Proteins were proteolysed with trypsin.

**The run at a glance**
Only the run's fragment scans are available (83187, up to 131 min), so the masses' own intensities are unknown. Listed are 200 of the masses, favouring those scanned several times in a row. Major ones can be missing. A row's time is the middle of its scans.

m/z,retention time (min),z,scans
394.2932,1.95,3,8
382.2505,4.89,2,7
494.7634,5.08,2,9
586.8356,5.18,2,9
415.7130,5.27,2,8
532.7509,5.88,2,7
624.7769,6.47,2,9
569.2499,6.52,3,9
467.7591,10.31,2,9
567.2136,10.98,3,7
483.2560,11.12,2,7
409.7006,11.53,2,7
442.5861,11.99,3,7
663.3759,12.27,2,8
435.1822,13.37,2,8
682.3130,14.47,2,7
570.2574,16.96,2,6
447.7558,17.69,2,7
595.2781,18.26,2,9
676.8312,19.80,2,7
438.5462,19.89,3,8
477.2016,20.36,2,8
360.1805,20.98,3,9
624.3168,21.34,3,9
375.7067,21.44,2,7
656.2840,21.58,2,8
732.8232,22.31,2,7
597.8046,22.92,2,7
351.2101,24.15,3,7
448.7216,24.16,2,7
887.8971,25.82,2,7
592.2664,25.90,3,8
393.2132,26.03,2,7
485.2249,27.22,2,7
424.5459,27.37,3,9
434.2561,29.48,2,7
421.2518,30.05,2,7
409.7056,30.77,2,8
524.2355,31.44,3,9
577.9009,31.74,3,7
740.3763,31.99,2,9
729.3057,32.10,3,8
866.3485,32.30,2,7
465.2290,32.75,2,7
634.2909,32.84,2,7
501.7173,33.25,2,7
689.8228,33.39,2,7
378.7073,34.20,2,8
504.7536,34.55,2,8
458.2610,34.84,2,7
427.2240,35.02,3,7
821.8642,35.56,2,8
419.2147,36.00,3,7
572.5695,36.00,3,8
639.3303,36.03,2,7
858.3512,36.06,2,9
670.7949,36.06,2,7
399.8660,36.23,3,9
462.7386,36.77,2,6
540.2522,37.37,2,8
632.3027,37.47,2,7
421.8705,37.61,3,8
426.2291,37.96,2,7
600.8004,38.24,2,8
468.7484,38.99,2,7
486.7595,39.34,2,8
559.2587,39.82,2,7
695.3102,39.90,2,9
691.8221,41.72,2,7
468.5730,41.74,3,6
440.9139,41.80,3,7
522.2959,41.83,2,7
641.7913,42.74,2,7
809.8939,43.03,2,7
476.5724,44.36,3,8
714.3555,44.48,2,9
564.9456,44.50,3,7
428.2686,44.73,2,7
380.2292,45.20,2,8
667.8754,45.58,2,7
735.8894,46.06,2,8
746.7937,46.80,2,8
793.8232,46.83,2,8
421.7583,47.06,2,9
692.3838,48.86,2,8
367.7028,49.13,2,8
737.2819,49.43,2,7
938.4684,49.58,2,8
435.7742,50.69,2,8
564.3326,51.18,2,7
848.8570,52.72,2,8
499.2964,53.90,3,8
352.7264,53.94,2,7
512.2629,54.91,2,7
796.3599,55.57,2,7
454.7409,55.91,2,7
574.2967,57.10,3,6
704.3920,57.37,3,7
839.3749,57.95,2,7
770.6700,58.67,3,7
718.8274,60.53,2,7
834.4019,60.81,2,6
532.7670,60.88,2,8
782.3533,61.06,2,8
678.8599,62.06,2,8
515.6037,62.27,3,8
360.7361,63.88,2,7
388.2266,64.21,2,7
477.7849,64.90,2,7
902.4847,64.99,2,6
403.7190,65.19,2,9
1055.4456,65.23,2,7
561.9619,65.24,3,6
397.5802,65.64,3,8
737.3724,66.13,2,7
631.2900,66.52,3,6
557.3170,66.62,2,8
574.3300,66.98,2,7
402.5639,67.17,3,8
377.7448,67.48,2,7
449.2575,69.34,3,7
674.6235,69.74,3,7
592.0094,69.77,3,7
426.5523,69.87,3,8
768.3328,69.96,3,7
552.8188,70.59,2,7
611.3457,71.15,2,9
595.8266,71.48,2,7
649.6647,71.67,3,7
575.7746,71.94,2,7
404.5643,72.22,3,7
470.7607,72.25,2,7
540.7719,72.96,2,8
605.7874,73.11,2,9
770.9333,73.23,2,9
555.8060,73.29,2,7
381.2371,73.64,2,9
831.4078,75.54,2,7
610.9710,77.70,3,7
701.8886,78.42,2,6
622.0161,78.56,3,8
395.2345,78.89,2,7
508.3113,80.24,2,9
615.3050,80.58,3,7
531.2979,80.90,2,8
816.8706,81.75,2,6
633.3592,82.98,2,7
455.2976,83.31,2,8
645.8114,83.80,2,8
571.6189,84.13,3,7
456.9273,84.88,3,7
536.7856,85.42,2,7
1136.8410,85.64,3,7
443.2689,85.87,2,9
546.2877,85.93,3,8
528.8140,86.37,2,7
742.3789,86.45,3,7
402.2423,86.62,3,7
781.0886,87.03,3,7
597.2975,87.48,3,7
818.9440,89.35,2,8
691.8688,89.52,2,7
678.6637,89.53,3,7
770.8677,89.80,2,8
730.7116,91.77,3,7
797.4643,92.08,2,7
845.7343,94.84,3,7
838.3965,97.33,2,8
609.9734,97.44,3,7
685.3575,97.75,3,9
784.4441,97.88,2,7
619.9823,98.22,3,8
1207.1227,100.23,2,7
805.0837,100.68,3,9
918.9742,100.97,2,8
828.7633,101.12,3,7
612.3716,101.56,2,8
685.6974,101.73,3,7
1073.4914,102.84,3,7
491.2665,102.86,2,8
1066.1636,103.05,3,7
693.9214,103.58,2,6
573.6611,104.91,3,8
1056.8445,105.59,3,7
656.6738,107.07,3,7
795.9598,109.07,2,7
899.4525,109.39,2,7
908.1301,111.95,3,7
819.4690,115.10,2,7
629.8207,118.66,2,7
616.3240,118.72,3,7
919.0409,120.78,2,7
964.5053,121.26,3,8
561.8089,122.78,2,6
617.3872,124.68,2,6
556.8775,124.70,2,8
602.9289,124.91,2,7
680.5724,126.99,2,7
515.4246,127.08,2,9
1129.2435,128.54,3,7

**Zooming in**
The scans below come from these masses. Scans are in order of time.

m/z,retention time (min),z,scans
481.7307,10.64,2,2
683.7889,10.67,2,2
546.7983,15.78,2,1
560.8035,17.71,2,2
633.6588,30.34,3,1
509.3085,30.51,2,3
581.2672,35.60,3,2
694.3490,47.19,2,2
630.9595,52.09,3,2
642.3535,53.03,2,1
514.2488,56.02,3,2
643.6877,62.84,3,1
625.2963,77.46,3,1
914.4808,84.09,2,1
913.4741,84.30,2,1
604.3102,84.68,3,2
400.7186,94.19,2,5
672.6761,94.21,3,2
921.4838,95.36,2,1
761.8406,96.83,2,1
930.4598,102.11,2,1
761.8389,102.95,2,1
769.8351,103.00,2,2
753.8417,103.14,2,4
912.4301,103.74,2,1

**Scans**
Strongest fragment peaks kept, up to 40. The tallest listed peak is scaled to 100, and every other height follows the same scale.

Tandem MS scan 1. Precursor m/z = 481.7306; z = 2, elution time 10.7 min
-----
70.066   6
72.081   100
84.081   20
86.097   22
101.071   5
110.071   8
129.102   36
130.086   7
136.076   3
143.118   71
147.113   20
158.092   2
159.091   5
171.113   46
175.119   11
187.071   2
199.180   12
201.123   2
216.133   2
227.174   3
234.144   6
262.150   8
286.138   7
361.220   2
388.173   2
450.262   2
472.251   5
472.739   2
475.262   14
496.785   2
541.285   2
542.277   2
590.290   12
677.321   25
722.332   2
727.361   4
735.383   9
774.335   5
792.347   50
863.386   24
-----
Interpreted peaks: 72.081 Imm-V, 84.081 Imm-K-NH3, 101.071 Imm-Q, 129.102 y1-H2O, 130.086 y1-NH3, 143.118 a2, 147.113 y1, 171.113 b2, 216.133 y2-H2O, 234.144 y2, 286.138 b3, 590.290 y5, 677.321 y6, 774.335 y7-H2O, 792.347 y7
Match: AVDSNNQSK
Conf.: 98%

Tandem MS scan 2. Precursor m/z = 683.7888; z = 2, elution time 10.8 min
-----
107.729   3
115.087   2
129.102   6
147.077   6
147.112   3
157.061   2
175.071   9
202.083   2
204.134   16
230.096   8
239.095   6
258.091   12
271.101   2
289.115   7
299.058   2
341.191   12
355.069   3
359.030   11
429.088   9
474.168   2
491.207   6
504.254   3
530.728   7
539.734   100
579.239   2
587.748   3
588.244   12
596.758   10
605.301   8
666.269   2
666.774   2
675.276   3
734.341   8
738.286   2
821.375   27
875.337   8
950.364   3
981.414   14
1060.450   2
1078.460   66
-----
Interpreted peaks: 129.102 y1-H2O, 147.077 a2, 147.112 y1, 157.061 b2-H2O, 175.071 b2, 202.083 internal-SN, 204.134 y2, 230.096 internal-PC(+57.02)-CO, 258.091 internal-PC(+57.02), 271.101 b3-H2O, 289.115 b3, 341.191 y3, 491.207 y8(2+), 504.254 y4, 530.728 y9-H2O(2+), 539.734 y9(2+), 587.748 y10-H2O(2+), 588.244 y10-NH3(2+), 596.758 y10(2+), 605.301 y5, 675.276 prec-NH3(2+), 734.341 y6, 821.375 y7, 981.414 y8, 1060.450 y9-H2O, 1078.460 y9
Match: SSNPC(+57.02)SETYHGK
Conf.: 99%

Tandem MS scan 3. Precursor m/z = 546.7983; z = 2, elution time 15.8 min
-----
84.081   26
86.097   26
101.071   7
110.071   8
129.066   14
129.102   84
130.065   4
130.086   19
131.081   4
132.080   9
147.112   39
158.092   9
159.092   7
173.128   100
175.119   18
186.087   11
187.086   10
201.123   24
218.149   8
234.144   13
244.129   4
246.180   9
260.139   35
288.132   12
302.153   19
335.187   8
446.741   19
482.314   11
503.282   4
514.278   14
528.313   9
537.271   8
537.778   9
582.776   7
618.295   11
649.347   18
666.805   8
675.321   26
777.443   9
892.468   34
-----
Interpreted peaks: 84.081 Imm-K-NH3, 86.097 Imm-L/I, 129.102 y1-H2O, 130.086 y1-NH3, 147.112 y1, 173.128 a2, 201.123 b2, 234.144 y2, 244.129 internal-DK, 335.187 y3, 446.741 y8(2+), 503.282 y9(2+), 649.347 y6, 777.443 y7, 892.468 y8
Match: SIDKSNLTSK
Conf.: 99%

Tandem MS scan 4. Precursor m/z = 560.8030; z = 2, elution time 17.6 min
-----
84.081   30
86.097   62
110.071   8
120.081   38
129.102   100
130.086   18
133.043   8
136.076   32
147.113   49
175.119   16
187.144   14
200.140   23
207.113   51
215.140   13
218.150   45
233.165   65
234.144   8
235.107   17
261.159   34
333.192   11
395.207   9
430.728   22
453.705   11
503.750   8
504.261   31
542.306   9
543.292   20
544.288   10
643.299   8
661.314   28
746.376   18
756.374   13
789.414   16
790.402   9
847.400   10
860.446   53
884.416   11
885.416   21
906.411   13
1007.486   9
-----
Interpreted peaks: 84.081 Imm-K-NH3, 86.097 Imm-L/I, 120.081 Imm-F, 129.102 y1-H2O, 130.086 y1-NH3, 147.113 y1, 200.140 y2-H2O, 218.150 y2, 233.165 a2, 261.159 b2, 395.207 y7(2+), 430.728 y8(2+), 504.261 y9(2+), 643.299 y6-H2O, 661.314 y6, 789.414 y7, 860.446 y8
Match: LFAKNEAEAK
Conf.: 99%

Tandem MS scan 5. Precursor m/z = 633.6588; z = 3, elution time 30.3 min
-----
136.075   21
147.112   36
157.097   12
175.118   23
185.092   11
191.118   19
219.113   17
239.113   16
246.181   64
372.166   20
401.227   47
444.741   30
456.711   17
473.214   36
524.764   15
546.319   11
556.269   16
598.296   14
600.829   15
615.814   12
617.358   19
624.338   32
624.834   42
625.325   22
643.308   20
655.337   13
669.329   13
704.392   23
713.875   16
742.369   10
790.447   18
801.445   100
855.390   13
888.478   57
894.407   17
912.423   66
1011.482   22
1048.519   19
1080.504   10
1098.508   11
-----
Interpreted peaks: 136.075 Imm-Y, 147.112 y1, 157.097 internal-GV, 185.092 internal-SP, 239.113 internal-HT, 246.181 y2, 372.166 b3, 401.227 y8(2+), 444.741 y9(2+), 456.711 b9(2+), 473.214 b4, 546.319 y5, 556.269 internal-PSAGKD, 598.296 b12(2+), 615.814 y13(2+), 617.358 y6, 669.329 b6, 704.392 y7, 713.875 y15(2+), 801.445 y8, 855.390 b8, 888.478 y9, 894.407 b9-H2O, 912.423 b9, 1011.482 b10, 1080.504 b11-H2O, 1098.508 b11
Match: YAHTPVADGVSPSAGKDVK
Conf.: 99%

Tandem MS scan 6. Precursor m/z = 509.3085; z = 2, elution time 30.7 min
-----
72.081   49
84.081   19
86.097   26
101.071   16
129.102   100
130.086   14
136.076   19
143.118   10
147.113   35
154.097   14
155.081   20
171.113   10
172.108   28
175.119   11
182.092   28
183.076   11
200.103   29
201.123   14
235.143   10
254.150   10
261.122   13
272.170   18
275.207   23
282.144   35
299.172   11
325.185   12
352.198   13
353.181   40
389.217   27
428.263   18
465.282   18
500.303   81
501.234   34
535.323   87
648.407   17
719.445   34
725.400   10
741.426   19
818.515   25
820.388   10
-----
Interpreted peaks: 72.081 Imm-V, 84.081 Imm-K-NH3, 86.097 Imm-L/I, 101.071 a1, 129.102 y1-H2O, 130.086 y1-NH3, 136.076 Imm-Y, 143.118 internal-AV-CO, 147.113 y1, 171.113 internal-AV, 172.108 a2, 182.092 b2-H2O, 183.076 b2-NH3, 200.103 b2, 261.122 internal-PY, 275.207 y2, 282.144 b3-NH3, 299.172 b3, 352.198 b4-H2O, 353.181 b4-NH3, 389.217 internal-PYK, 465.282 b5-H2O, 500.303 prec-H2O(2+), 535.323 y4, 648.407 y5, 719.445 y6, 725.400 b7-H2O, 818.515 y7
Match: QAVALPYKK
Conf.: 99%

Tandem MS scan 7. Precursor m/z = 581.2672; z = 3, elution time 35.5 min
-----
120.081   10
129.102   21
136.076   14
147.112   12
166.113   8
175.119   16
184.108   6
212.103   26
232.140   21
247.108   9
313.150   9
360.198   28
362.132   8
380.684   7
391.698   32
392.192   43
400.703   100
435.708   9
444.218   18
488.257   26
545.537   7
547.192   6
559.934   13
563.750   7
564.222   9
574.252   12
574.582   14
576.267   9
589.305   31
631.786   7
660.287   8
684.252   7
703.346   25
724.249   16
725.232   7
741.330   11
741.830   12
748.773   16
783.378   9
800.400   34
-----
Interpreted peaks: 120.081 Imm-F, 129.102 y1-H2O, 136.076 Imm-Y, 147.112 y1, 380.684 y6(2+), 559.934 prec-CH4SO(3+), 576.267 y9(2+), 660.287 b11(2+)
Match: RM(+15.99)TEGIYDHAEFEK
Conf.: 90%

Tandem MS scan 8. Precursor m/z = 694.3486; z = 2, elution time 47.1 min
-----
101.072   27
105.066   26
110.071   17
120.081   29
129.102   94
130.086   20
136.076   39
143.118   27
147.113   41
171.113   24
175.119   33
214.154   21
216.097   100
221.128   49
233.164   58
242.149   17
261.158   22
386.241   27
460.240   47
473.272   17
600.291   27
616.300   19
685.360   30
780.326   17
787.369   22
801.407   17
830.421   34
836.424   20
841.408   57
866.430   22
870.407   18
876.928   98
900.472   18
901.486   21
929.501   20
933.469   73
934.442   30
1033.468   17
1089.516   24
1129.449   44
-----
Interpreted peaks: 101.072 Imm-Q, 129.102 y1-H2O, 130.086 y1-NH3, 143.118 a2, 147.113 y1, 171.113 b2, 386.241 y4, 473.272 y5, 600.291 y11-H2O(2+), 830.421 y8, 929.501 y9, 1089.516 y10
Match: VAQC(+57.02)VDELSPAAK
Conf.: 99%

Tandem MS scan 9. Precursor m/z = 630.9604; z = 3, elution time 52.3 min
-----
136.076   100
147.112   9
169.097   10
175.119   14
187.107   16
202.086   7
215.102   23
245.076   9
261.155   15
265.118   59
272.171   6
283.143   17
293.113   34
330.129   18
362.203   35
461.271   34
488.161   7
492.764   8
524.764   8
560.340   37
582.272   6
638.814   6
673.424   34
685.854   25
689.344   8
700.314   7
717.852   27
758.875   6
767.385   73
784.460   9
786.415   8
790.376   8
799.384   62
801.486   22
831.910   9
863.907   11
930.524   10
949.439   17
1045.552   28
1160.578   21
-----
Interpreted peaks: 136.076 Imm-Y, 175.119 y1, 265.118 a2, 293.113 b2, 492.764 y8-CH4SO(2+), 524.764 y8(2+), 582.272 y9(2+), 638.814 y10(2+), 685.854 y12-CH4SO(2+), 689.344 y11(2+), 717.852 y12(2+), 767.385 y13-CH4SO(2+), 790.376 y13-H2O(2+), 799.384 y13(2+), 831.910 y14-CH4SO(2+), 863.907 y14(2+)
Match: YEYGTLDNM(+15.99)REVVER picked at isotope +1
Conf.: 99%

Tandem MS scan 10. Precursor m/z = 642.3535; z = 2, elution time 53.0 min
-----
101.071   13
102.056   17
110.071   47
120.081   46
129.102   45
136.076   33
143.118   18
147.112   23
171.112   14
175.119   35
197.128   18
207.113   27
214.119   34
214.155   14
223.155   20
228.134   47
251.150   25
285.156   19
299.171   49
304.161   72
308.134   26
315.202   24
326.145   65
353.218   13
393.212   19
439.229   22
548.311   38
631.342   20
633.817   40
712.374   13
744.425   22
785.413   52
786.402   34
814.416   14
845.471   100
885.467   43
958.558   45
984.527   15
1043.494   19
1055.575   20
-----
Interpreted peaks: 102.056 Imm-E, 110.071 Imm-H, 175.119 y1, 304.161 y2, 308.134 b3-H2O, 326.145 b3, 439.229 b4, 548.311 y9(2+), 631.342 y5, 744.425 y6, 845.471 y7, 958.558 y8
Match: TSHITIVLDER
Conf.: 99%

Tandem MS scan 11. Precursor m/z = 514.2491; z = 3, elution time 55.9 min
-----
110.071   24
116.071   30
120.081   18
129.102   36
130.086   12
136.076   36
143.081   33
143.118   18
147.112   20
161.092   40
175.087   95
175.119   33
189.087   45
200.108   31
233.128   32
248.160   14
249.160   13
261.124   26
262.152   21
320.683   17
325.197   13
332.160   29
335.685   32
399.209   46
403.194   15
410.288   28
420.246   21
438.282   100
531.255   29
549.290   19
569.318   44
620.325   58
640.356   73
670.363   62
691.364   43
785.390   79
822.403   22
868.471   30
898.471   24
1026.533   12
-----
Interpreted peaks: 116.071 y2-NH3(2+), 129.102 y1-H2O, 130.086 y1-NH3, 136.076 Imm-Y, 147.112 y1, 161.092 a2, 189.087 b2, 248.160 y2, 332.160 internal-PYA, 403.194 y8-NH3(2+), 420.246 y4, 531.255 internal-PYAAQ, 549.290 y5, 620.325 y6, 691.364 y7, 822.403 y8
Match: STPYAAQMAAETATK
Conf.: 99%

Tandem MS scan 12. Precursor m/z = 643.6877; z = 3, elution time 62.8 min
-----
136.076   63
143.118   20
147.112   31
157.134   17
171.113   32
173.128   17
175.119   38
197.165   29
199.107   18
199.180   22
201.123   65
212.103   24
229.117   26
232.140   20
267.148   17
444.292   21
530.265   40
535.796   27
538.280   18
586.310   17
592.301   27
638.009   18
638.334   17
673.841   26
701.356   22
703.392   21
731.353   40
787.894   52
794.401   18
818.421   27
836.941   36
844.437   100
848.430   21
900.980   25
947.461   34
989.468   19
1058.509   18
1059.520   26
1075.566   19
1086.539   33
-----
Interpreted peaks: 175.119 y1, 201.123 internal-LD-CO, 229.117 internal-LD, 232.140 y2, 444.292 y4, 538.280 y9(2+), 638.009 prec-NH3(3+), 673.841 y12(2+), 703.392 y6, 731.353 y13(2+), 787.894 y14(2+), 818.421 y7, 844.437 y15(2+), 900.980 y16(2+), 947.461 y8
Match: KIILDAAEKEDC(+57.02)VIVGR
Conf.: 99%

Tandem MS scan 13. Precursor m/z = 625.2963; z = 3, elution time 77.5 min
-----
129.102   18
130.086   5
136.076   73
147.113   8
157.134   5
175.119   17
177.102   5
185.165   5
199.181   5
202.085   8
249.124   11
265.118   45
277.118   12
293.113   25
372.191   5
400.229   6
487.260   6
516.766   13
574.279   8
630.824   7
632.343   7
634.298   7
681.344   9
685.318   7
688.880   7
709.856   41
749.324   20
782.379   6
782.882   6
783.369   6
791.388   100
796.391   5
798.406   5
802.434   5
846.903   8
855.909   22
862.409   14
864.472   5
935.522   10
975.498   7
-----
Interpreted peaks: 136.076 Imm-Y, 175.119 y1, 265.118 a2, 293.113 b2, 516.766 y8(2+), 574.279 y9(2+), 630.824 y10(2+), 681.344 y11(2+), 709.856 y12(2+), 782.379 y13-H2O(2+), 782.882 y13-NH3(2+), 791.388 y13(2+), 846.903 y14-H2O(2+), 855.909 y14(2+)
Match: YEYGTLDNMREVVER
Conf.: 99%

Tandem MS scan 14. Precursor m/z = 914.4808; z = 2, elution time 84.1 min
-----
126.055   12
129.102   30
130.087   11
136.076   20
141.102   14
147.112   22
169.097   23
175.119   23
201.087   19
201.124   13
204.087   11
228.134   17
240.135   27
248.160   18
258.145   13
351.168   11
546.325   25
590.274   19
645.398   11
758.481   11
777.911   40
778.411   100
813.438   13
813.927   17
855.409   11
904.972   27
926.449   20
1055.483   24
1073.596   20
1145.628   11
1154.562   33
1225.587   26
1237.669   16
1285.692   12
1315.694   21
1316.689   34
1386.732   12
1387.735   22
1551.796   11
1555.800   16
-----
Interpreted peaks: 129.102 y1-H2O, 130.087 y1-NH3, 147.112 y1, 201.087 b2, 240.135 internal-AAP, 248.160 y2, 351.168 b4-H2O, 546.325 y5, 645.398 y6, 758.481 y7, 777.911 y16(2+), 778.411 y16(2+) iso1, 813.438 y17(2+), 904.972 prec-NH3(2+), 1073.596 y10, 1315.694 y13, 1316.689 y13 iso1, 1386.732 y14, 1387.735 y14 iso1
Match: EAAPAAGNADAELVANITK picked at isotope +2
Conf.: 90%

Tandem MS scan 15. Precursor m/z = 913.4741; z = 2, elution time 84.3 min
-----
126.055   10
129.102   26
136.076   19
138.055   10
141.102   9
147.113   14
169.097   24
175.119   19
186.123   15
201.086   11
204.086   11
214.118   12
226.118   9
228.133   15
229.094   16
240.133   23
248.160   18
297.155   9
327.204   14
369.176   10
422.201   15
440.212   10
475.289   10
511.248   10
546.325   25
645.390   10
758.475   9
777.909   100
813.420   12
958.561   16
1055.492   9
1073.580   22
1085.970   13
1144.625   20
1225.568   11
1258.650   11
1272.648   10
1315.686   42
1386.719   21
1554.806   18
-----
Interpreted peaks: 129.102 y1-H2O, 141.102 internal-AP-CO, 147.113 y1, 169.097 internal-AP, 201.086 b2, 228.133 internal-NI, 240.133 internal-AAP, 248.160 y2, 297.155 internal-PAAG, 369.176 b4, 422.201 b5-H2O, 440.212 b5, 475.289 y4, 511.248 b6, 546.325 y5, 645.390 y6, 758.475 y7, 777.909 y16(2+), 813.420 y17(2+), 958.561 y9, 1073.580 y10, 1144.625 y11, 1258.650 y12, 1315.686 y13, 1386.719 y14, 1554.806 y16
Match: EAAPAAGNADAELVANITK
Conf.: 90%

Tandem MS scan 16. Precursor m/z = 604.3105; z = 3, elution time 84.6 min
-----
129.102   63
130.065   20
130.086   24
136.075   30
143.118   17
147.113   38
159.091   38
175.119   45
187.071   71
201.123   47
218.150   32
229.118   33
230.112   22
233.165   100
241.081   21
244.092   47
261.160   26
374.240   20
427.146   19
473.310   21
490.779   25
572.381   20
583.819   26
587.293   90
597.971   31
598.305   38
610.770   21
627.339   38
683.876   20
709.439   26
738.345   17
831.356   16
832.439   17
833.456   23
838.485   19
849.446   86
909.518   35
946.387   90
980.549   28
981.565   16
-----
Interpreted peaks: 129.102 y1-H2O, 130.086 y1-NH3, 147.113 y1, 159.091 Imm-W, 187.071 internal-EG, 201.123 y2-NH3, 218.150 y2, 230.112 a2, 241.081 b2-NH3, 374.240 y4, 427.146 b4-NH3, 473.310 y5, 490.779 y10(2+), 572.381 y6, 583.819 y11(2+), 597.971 prec-H2O(3+), 598.305 prec-NH3(3+), 610.770 b11-H2O(2+), 627.339 y12(2+), 683.876 y13(2+), 709.439 y7, 738.345 b14-H2O(2+), 832.439 y16-H2O(2+), 838.485 y8, 909.518 y9, 980.549 y10
Match: QEGELSWAAEHVVGVAK picked at isotope +1
Conf.: 98%

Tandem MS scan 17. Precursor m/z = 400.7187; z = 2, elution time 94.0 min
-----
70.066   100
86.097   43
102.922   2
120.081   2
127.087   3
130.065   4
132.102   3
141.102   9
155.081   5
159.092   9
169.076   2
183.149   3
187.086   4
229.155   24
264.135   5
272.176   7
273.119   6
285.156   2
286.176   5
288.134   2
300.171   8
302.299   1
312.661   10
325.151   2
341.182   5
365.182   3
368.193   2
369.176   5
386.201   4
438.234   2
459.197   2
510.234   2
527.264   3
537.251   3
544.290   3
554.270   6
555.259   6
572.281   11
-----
Interpreted peaks: 70.066 Imm-P, 86.097 Imm-L/I, 132.102 y1, 159.092 Imm-W, 229.155 y2, 285.156 b3, 288.134 internal-WT, 459.197 internal-GNWT, 544.290 a5, 554.270 b5-H2O, 555.259 b5-NH3, 572.281 b5
Match: LGNWTPL
Conf.: 80%
Other candidates: another sequence or form [20%]

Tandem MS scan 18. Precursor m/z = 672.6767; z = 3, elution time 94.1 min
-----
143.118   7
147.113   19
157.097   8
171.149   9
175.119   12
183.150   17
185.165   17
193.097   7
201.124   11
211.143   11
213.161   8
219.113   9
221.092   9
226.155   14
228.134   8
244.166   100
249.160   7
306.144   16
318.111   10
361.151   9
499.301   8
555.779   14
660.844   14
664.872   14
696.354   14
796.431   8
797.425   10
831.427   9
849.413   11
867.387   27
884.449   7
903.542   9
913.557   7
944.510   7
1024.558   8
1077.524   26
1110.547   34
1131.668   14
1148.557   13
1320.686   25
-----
Interpreted peaks: 147.113 y1, 157.097 b2, 183.150 internal-PL-CO, 193.097 internal-GY-CO, 211.143 internal-PL, 219.113 internal-AF, 221.092 internal-GY, 226.155 y2-H2O, 244.166 y2, 306.144 internal-SAF, 555.779 y9(2+), 660.844 y11(2+), 797.425 y6, 884.449 y7, 1110.547 y9, 1320.686 y11
Match: VGYSAFAPLPESFYKDPK
Conf.: 90%

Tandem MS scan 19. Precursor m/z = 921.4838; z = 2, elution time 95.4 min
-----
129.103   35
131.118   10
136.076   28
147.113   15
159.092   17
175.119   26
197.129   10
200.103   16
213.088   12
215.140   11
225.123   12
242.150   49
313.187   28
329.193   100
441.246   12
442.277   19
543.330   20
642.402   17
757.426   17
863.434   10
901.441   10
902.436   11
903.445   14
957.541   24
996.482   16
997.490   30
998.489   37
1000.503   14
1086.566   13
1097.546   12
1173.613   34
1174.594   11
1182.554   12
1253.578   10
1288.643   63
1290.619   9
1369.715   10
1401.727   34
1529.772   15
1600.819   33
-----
Interpreted peaks: 175.119 y1, 197.129 internal-TL-H2O, 200.103 internal-QA, 215.140 internal-TL, 225.123 b2-NH3, 242.150 b2, 313.187 b3, 329.193 y3, 441.246 b4, 442.277 y4, 543.330 y5, 642.402 y6, 757.426 y7, 957.541 y9, 1173.613 y11, 1182.554 b11-H2O, 1288.643 y12, 1401.727 y13, 1529.772 y14, 1600.819 y15
Match: IQAQLDSESLDVTLPGR
Conf.: 99%

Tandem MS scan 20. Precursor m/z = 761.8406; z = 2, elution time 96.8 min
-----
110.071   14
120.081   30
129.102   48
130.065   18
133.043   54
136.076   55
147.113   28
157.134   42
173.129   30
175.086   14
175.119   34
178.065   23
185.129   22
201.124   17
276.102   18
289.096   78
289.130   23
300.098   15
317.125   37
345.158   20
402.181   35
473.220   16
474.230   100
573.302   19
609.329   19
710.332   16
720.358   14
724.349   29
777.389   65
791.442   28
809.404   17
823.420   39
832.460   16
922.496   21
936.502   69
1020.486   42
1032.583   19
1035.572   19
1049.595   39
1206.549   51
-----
Interpreted peaks: 120.081 Imm-F, 175.119 y1, 289.130 a2, 300.098 b2-NH3, 317.125 b2, 474.230 y4, 573.302 y5, 720.358 y6, 777.389 y7, 1020.486 y9, 1206.549 y11
Match: NW(+15.99)GEGWGFVPSDR
Conf.: 75%
Other candidates: another sequence or form [25%]

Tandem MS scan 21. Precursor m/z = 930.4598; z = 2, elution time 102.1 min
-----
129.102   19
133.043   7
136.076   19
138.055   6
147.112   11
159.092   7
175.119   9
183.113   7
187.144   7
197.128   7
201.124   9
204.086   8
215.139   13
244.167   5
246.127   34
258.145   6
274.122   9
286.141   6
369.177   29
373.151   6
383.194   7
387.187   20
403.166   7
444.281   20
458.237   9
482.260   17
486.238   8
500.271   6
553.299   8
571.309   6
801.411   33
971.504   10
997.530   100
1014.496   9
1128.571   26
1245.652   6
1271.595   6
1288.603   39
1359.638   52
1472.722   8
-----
Interpreted peaks: 133.043 Imm-C(cam), 175.119 y1, 183.113 internal-VT-H2O, 187.144 internal-TI-CO, 197.128 internal-PV, 201.124 internal-VT, 215.139 internal-TI, 258.145 a3, 286.141 b3, 369.177 b4-H2O, 387.187 b4, 482.260 b5-H2O, 500.271 b5, 553.299 b6-H2O, 571.309 b6, 801.411 y7, 997.530 y9, 1128.571 y10, 1288.603 y11, 1359.638 y12, 1472.722 y13
Match: ADVTIAC(+57.02)MPVPIEEASR picked at isotope +1
Conf.: 99%

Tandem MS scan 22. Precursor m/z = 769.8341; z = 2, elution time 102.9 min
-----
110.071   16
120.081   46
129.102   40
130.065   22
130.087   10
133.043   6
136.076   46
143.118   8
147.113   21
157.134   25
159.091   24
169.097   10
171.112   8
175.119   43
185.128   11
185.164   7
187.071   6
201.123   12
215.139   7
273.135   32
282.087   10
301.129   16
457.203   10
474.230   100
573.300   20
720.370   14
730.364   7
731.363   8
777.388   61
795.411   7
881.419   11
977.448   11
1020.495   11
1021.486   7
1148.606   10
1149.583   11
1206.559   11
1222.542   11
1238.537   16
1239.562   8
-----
Interpreted peaks: 120.081 Imm-F, 159.091 Imm-W, 175.119 y1, 187.071 internal-GE, 273.135 a2, 301.129 b2, 457.203 y4-NH3, 474.230 y4, 573.300 y5, 720.370 y6, 777.388 y7, 977.448 y8-H2O, 1238.537 y11
Match: NWGEGW(+31.99)GFVPSDR
Conf.: 70%
Other candidates: another sequence or form [30%]

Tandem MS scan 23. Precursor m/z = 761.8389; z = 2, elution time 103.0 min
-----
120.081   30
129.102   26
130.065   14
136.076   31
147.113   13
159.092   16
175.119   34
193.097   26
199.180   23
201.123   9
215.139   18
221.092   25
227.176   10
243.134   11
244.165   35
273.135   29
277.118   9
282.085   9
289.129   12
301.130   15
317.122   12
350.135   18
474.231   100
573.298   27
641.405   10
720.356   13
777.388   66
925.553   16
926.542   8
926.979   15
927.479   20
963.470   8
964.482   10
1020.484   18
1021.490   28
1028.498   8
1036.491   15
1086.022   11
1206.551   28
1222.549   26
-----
Interpreted peaks: 120.081 Imm-F, 159.092 Imm-W, 175.119 y1, 289.129 a2, 301.130 internal-GWG, 317.122 b2, 474.231 y4, 573.298 y5, 720.356 y6, 777.388 y7, 963.470 y8, 1020.484 y9, 1206.551 y11
Match: NW(+15.99)GEGWGFVPSDR
Conf.: 65%
Other candidates: another sequence or form [35%]

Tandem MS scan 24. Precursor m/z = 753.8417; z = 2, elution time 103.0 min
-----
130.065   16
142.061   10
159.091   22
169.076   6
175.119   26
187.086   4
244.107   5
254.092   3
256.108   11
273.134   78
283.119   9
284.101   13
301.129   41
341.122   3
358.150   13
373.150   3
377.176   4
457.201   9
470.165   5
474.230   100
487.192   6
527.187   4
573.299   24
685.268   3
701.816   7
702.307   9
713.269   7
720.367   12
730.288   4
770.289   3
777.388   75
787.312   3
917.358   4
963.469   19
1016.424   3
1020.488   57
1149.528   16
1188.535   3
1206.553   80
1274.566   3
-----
Interpreted peaks: 159.091 Imm-W, 175.119 y1, 244.107 internal-WG, 273.134 a2, 283.119 b2-H2O, 284.101 b2-NH3, 301.129 b2, 341.122 b3-NH3, 358.150 b3, 373.150 internal-WGE, 377.176 y3, 457.201 y4-NH3, 470.165 b4-NH3, 474.230 y4, 487.192 b4, 527.187 b5-NH3, 573.299 y5, 713.269 b6-NH3, 720.367 y6, 730.288 b6, 770.289 b7-NH3, 777.388 y7, 787.312 b7, 917.358 b8-NH3, 963.469 y8, 1016.424 b9-NH3, 1020.488 y9, 1149.528 y10, 1188.535 y11-H2O, 1206.553 y11
Match: NWGEGWGFVPSDR
Conf.: 99%

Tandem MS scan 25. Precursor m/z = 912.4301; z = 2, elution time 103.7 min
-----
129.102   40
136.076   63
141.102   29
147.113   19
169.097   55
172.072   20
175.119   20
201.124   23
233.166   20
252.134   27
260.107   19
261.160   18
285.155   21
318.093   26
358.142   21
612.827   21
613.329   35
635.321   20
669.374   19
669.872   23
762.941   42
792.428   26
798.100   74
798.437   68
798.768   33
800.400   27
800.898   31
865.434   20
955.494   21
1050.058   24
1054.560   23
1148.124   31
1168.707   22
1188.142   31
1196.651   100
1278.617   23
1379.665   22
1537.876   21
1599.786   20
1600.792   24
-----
Interpreted peaks: 175.119 y1, 260.107 b2, 635.321 y5, 865.434 y7, 1278.617 y11, 1379.665 y12
Match: MQGQTGENLMVMLESR
Conf.: 90%

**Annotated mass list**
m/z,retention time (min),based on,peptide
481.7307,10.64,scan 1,AVDSNNQSK
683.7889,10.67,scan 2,SSNPC(+57.02)SETYHGK
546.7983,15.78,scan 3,SIDKSNLTSK
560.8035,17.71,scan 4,LFAKNEAEAK
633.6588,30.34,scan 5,YAHTPVADGVSPSAGKDVK
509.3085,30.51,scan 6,QAVALPYKK
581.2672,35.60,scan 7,RM(+15.99)TEGIYDHAEFEK
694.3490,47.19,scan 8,VAQC(+57.02)VDELSPAAK
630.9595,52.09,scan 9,YEYGTLDNM(+15.99)REVVER picked at isotope +1
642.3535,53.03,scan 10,TSHITIVLDER
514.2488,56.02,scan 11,STPYAAQMAAETATK
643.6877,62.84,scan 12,KIILDAAEKEDC(+57.02)VIVGR
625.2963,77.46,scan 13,YEYGTLDNMREVVER
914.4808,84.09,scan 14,EAAPAAGNADAELVANITK picked at isotope +2
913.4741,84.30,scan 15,EAAPAAGNADAELVANITK
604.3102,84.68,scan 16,QEGELSWAAEHVVGVAK picked at isotope +1
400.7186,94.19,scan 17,LGNWTPL (uncertain)
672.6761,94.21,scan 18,VGYSAFAPLPESFYKDPK
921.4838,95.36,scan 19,IQAQLDSESLDVTLPGR
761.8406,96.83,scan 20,NW(+15.99)GEGWGFVPSDR (uncertain)
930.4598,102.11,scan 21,ADVTIAC(+57.02)MPVPIEEASR picked at isotope +1
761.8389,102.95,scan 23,NW(+15.99)GEGWGFVPSDR (uncertain)
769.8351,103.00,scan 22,NWGEGW(+31.99)GFVPSDR (uncertain)
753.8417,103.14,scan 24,NWGEGWGFVPSDR
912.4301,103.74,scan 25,MQGQTGENLMVMLESR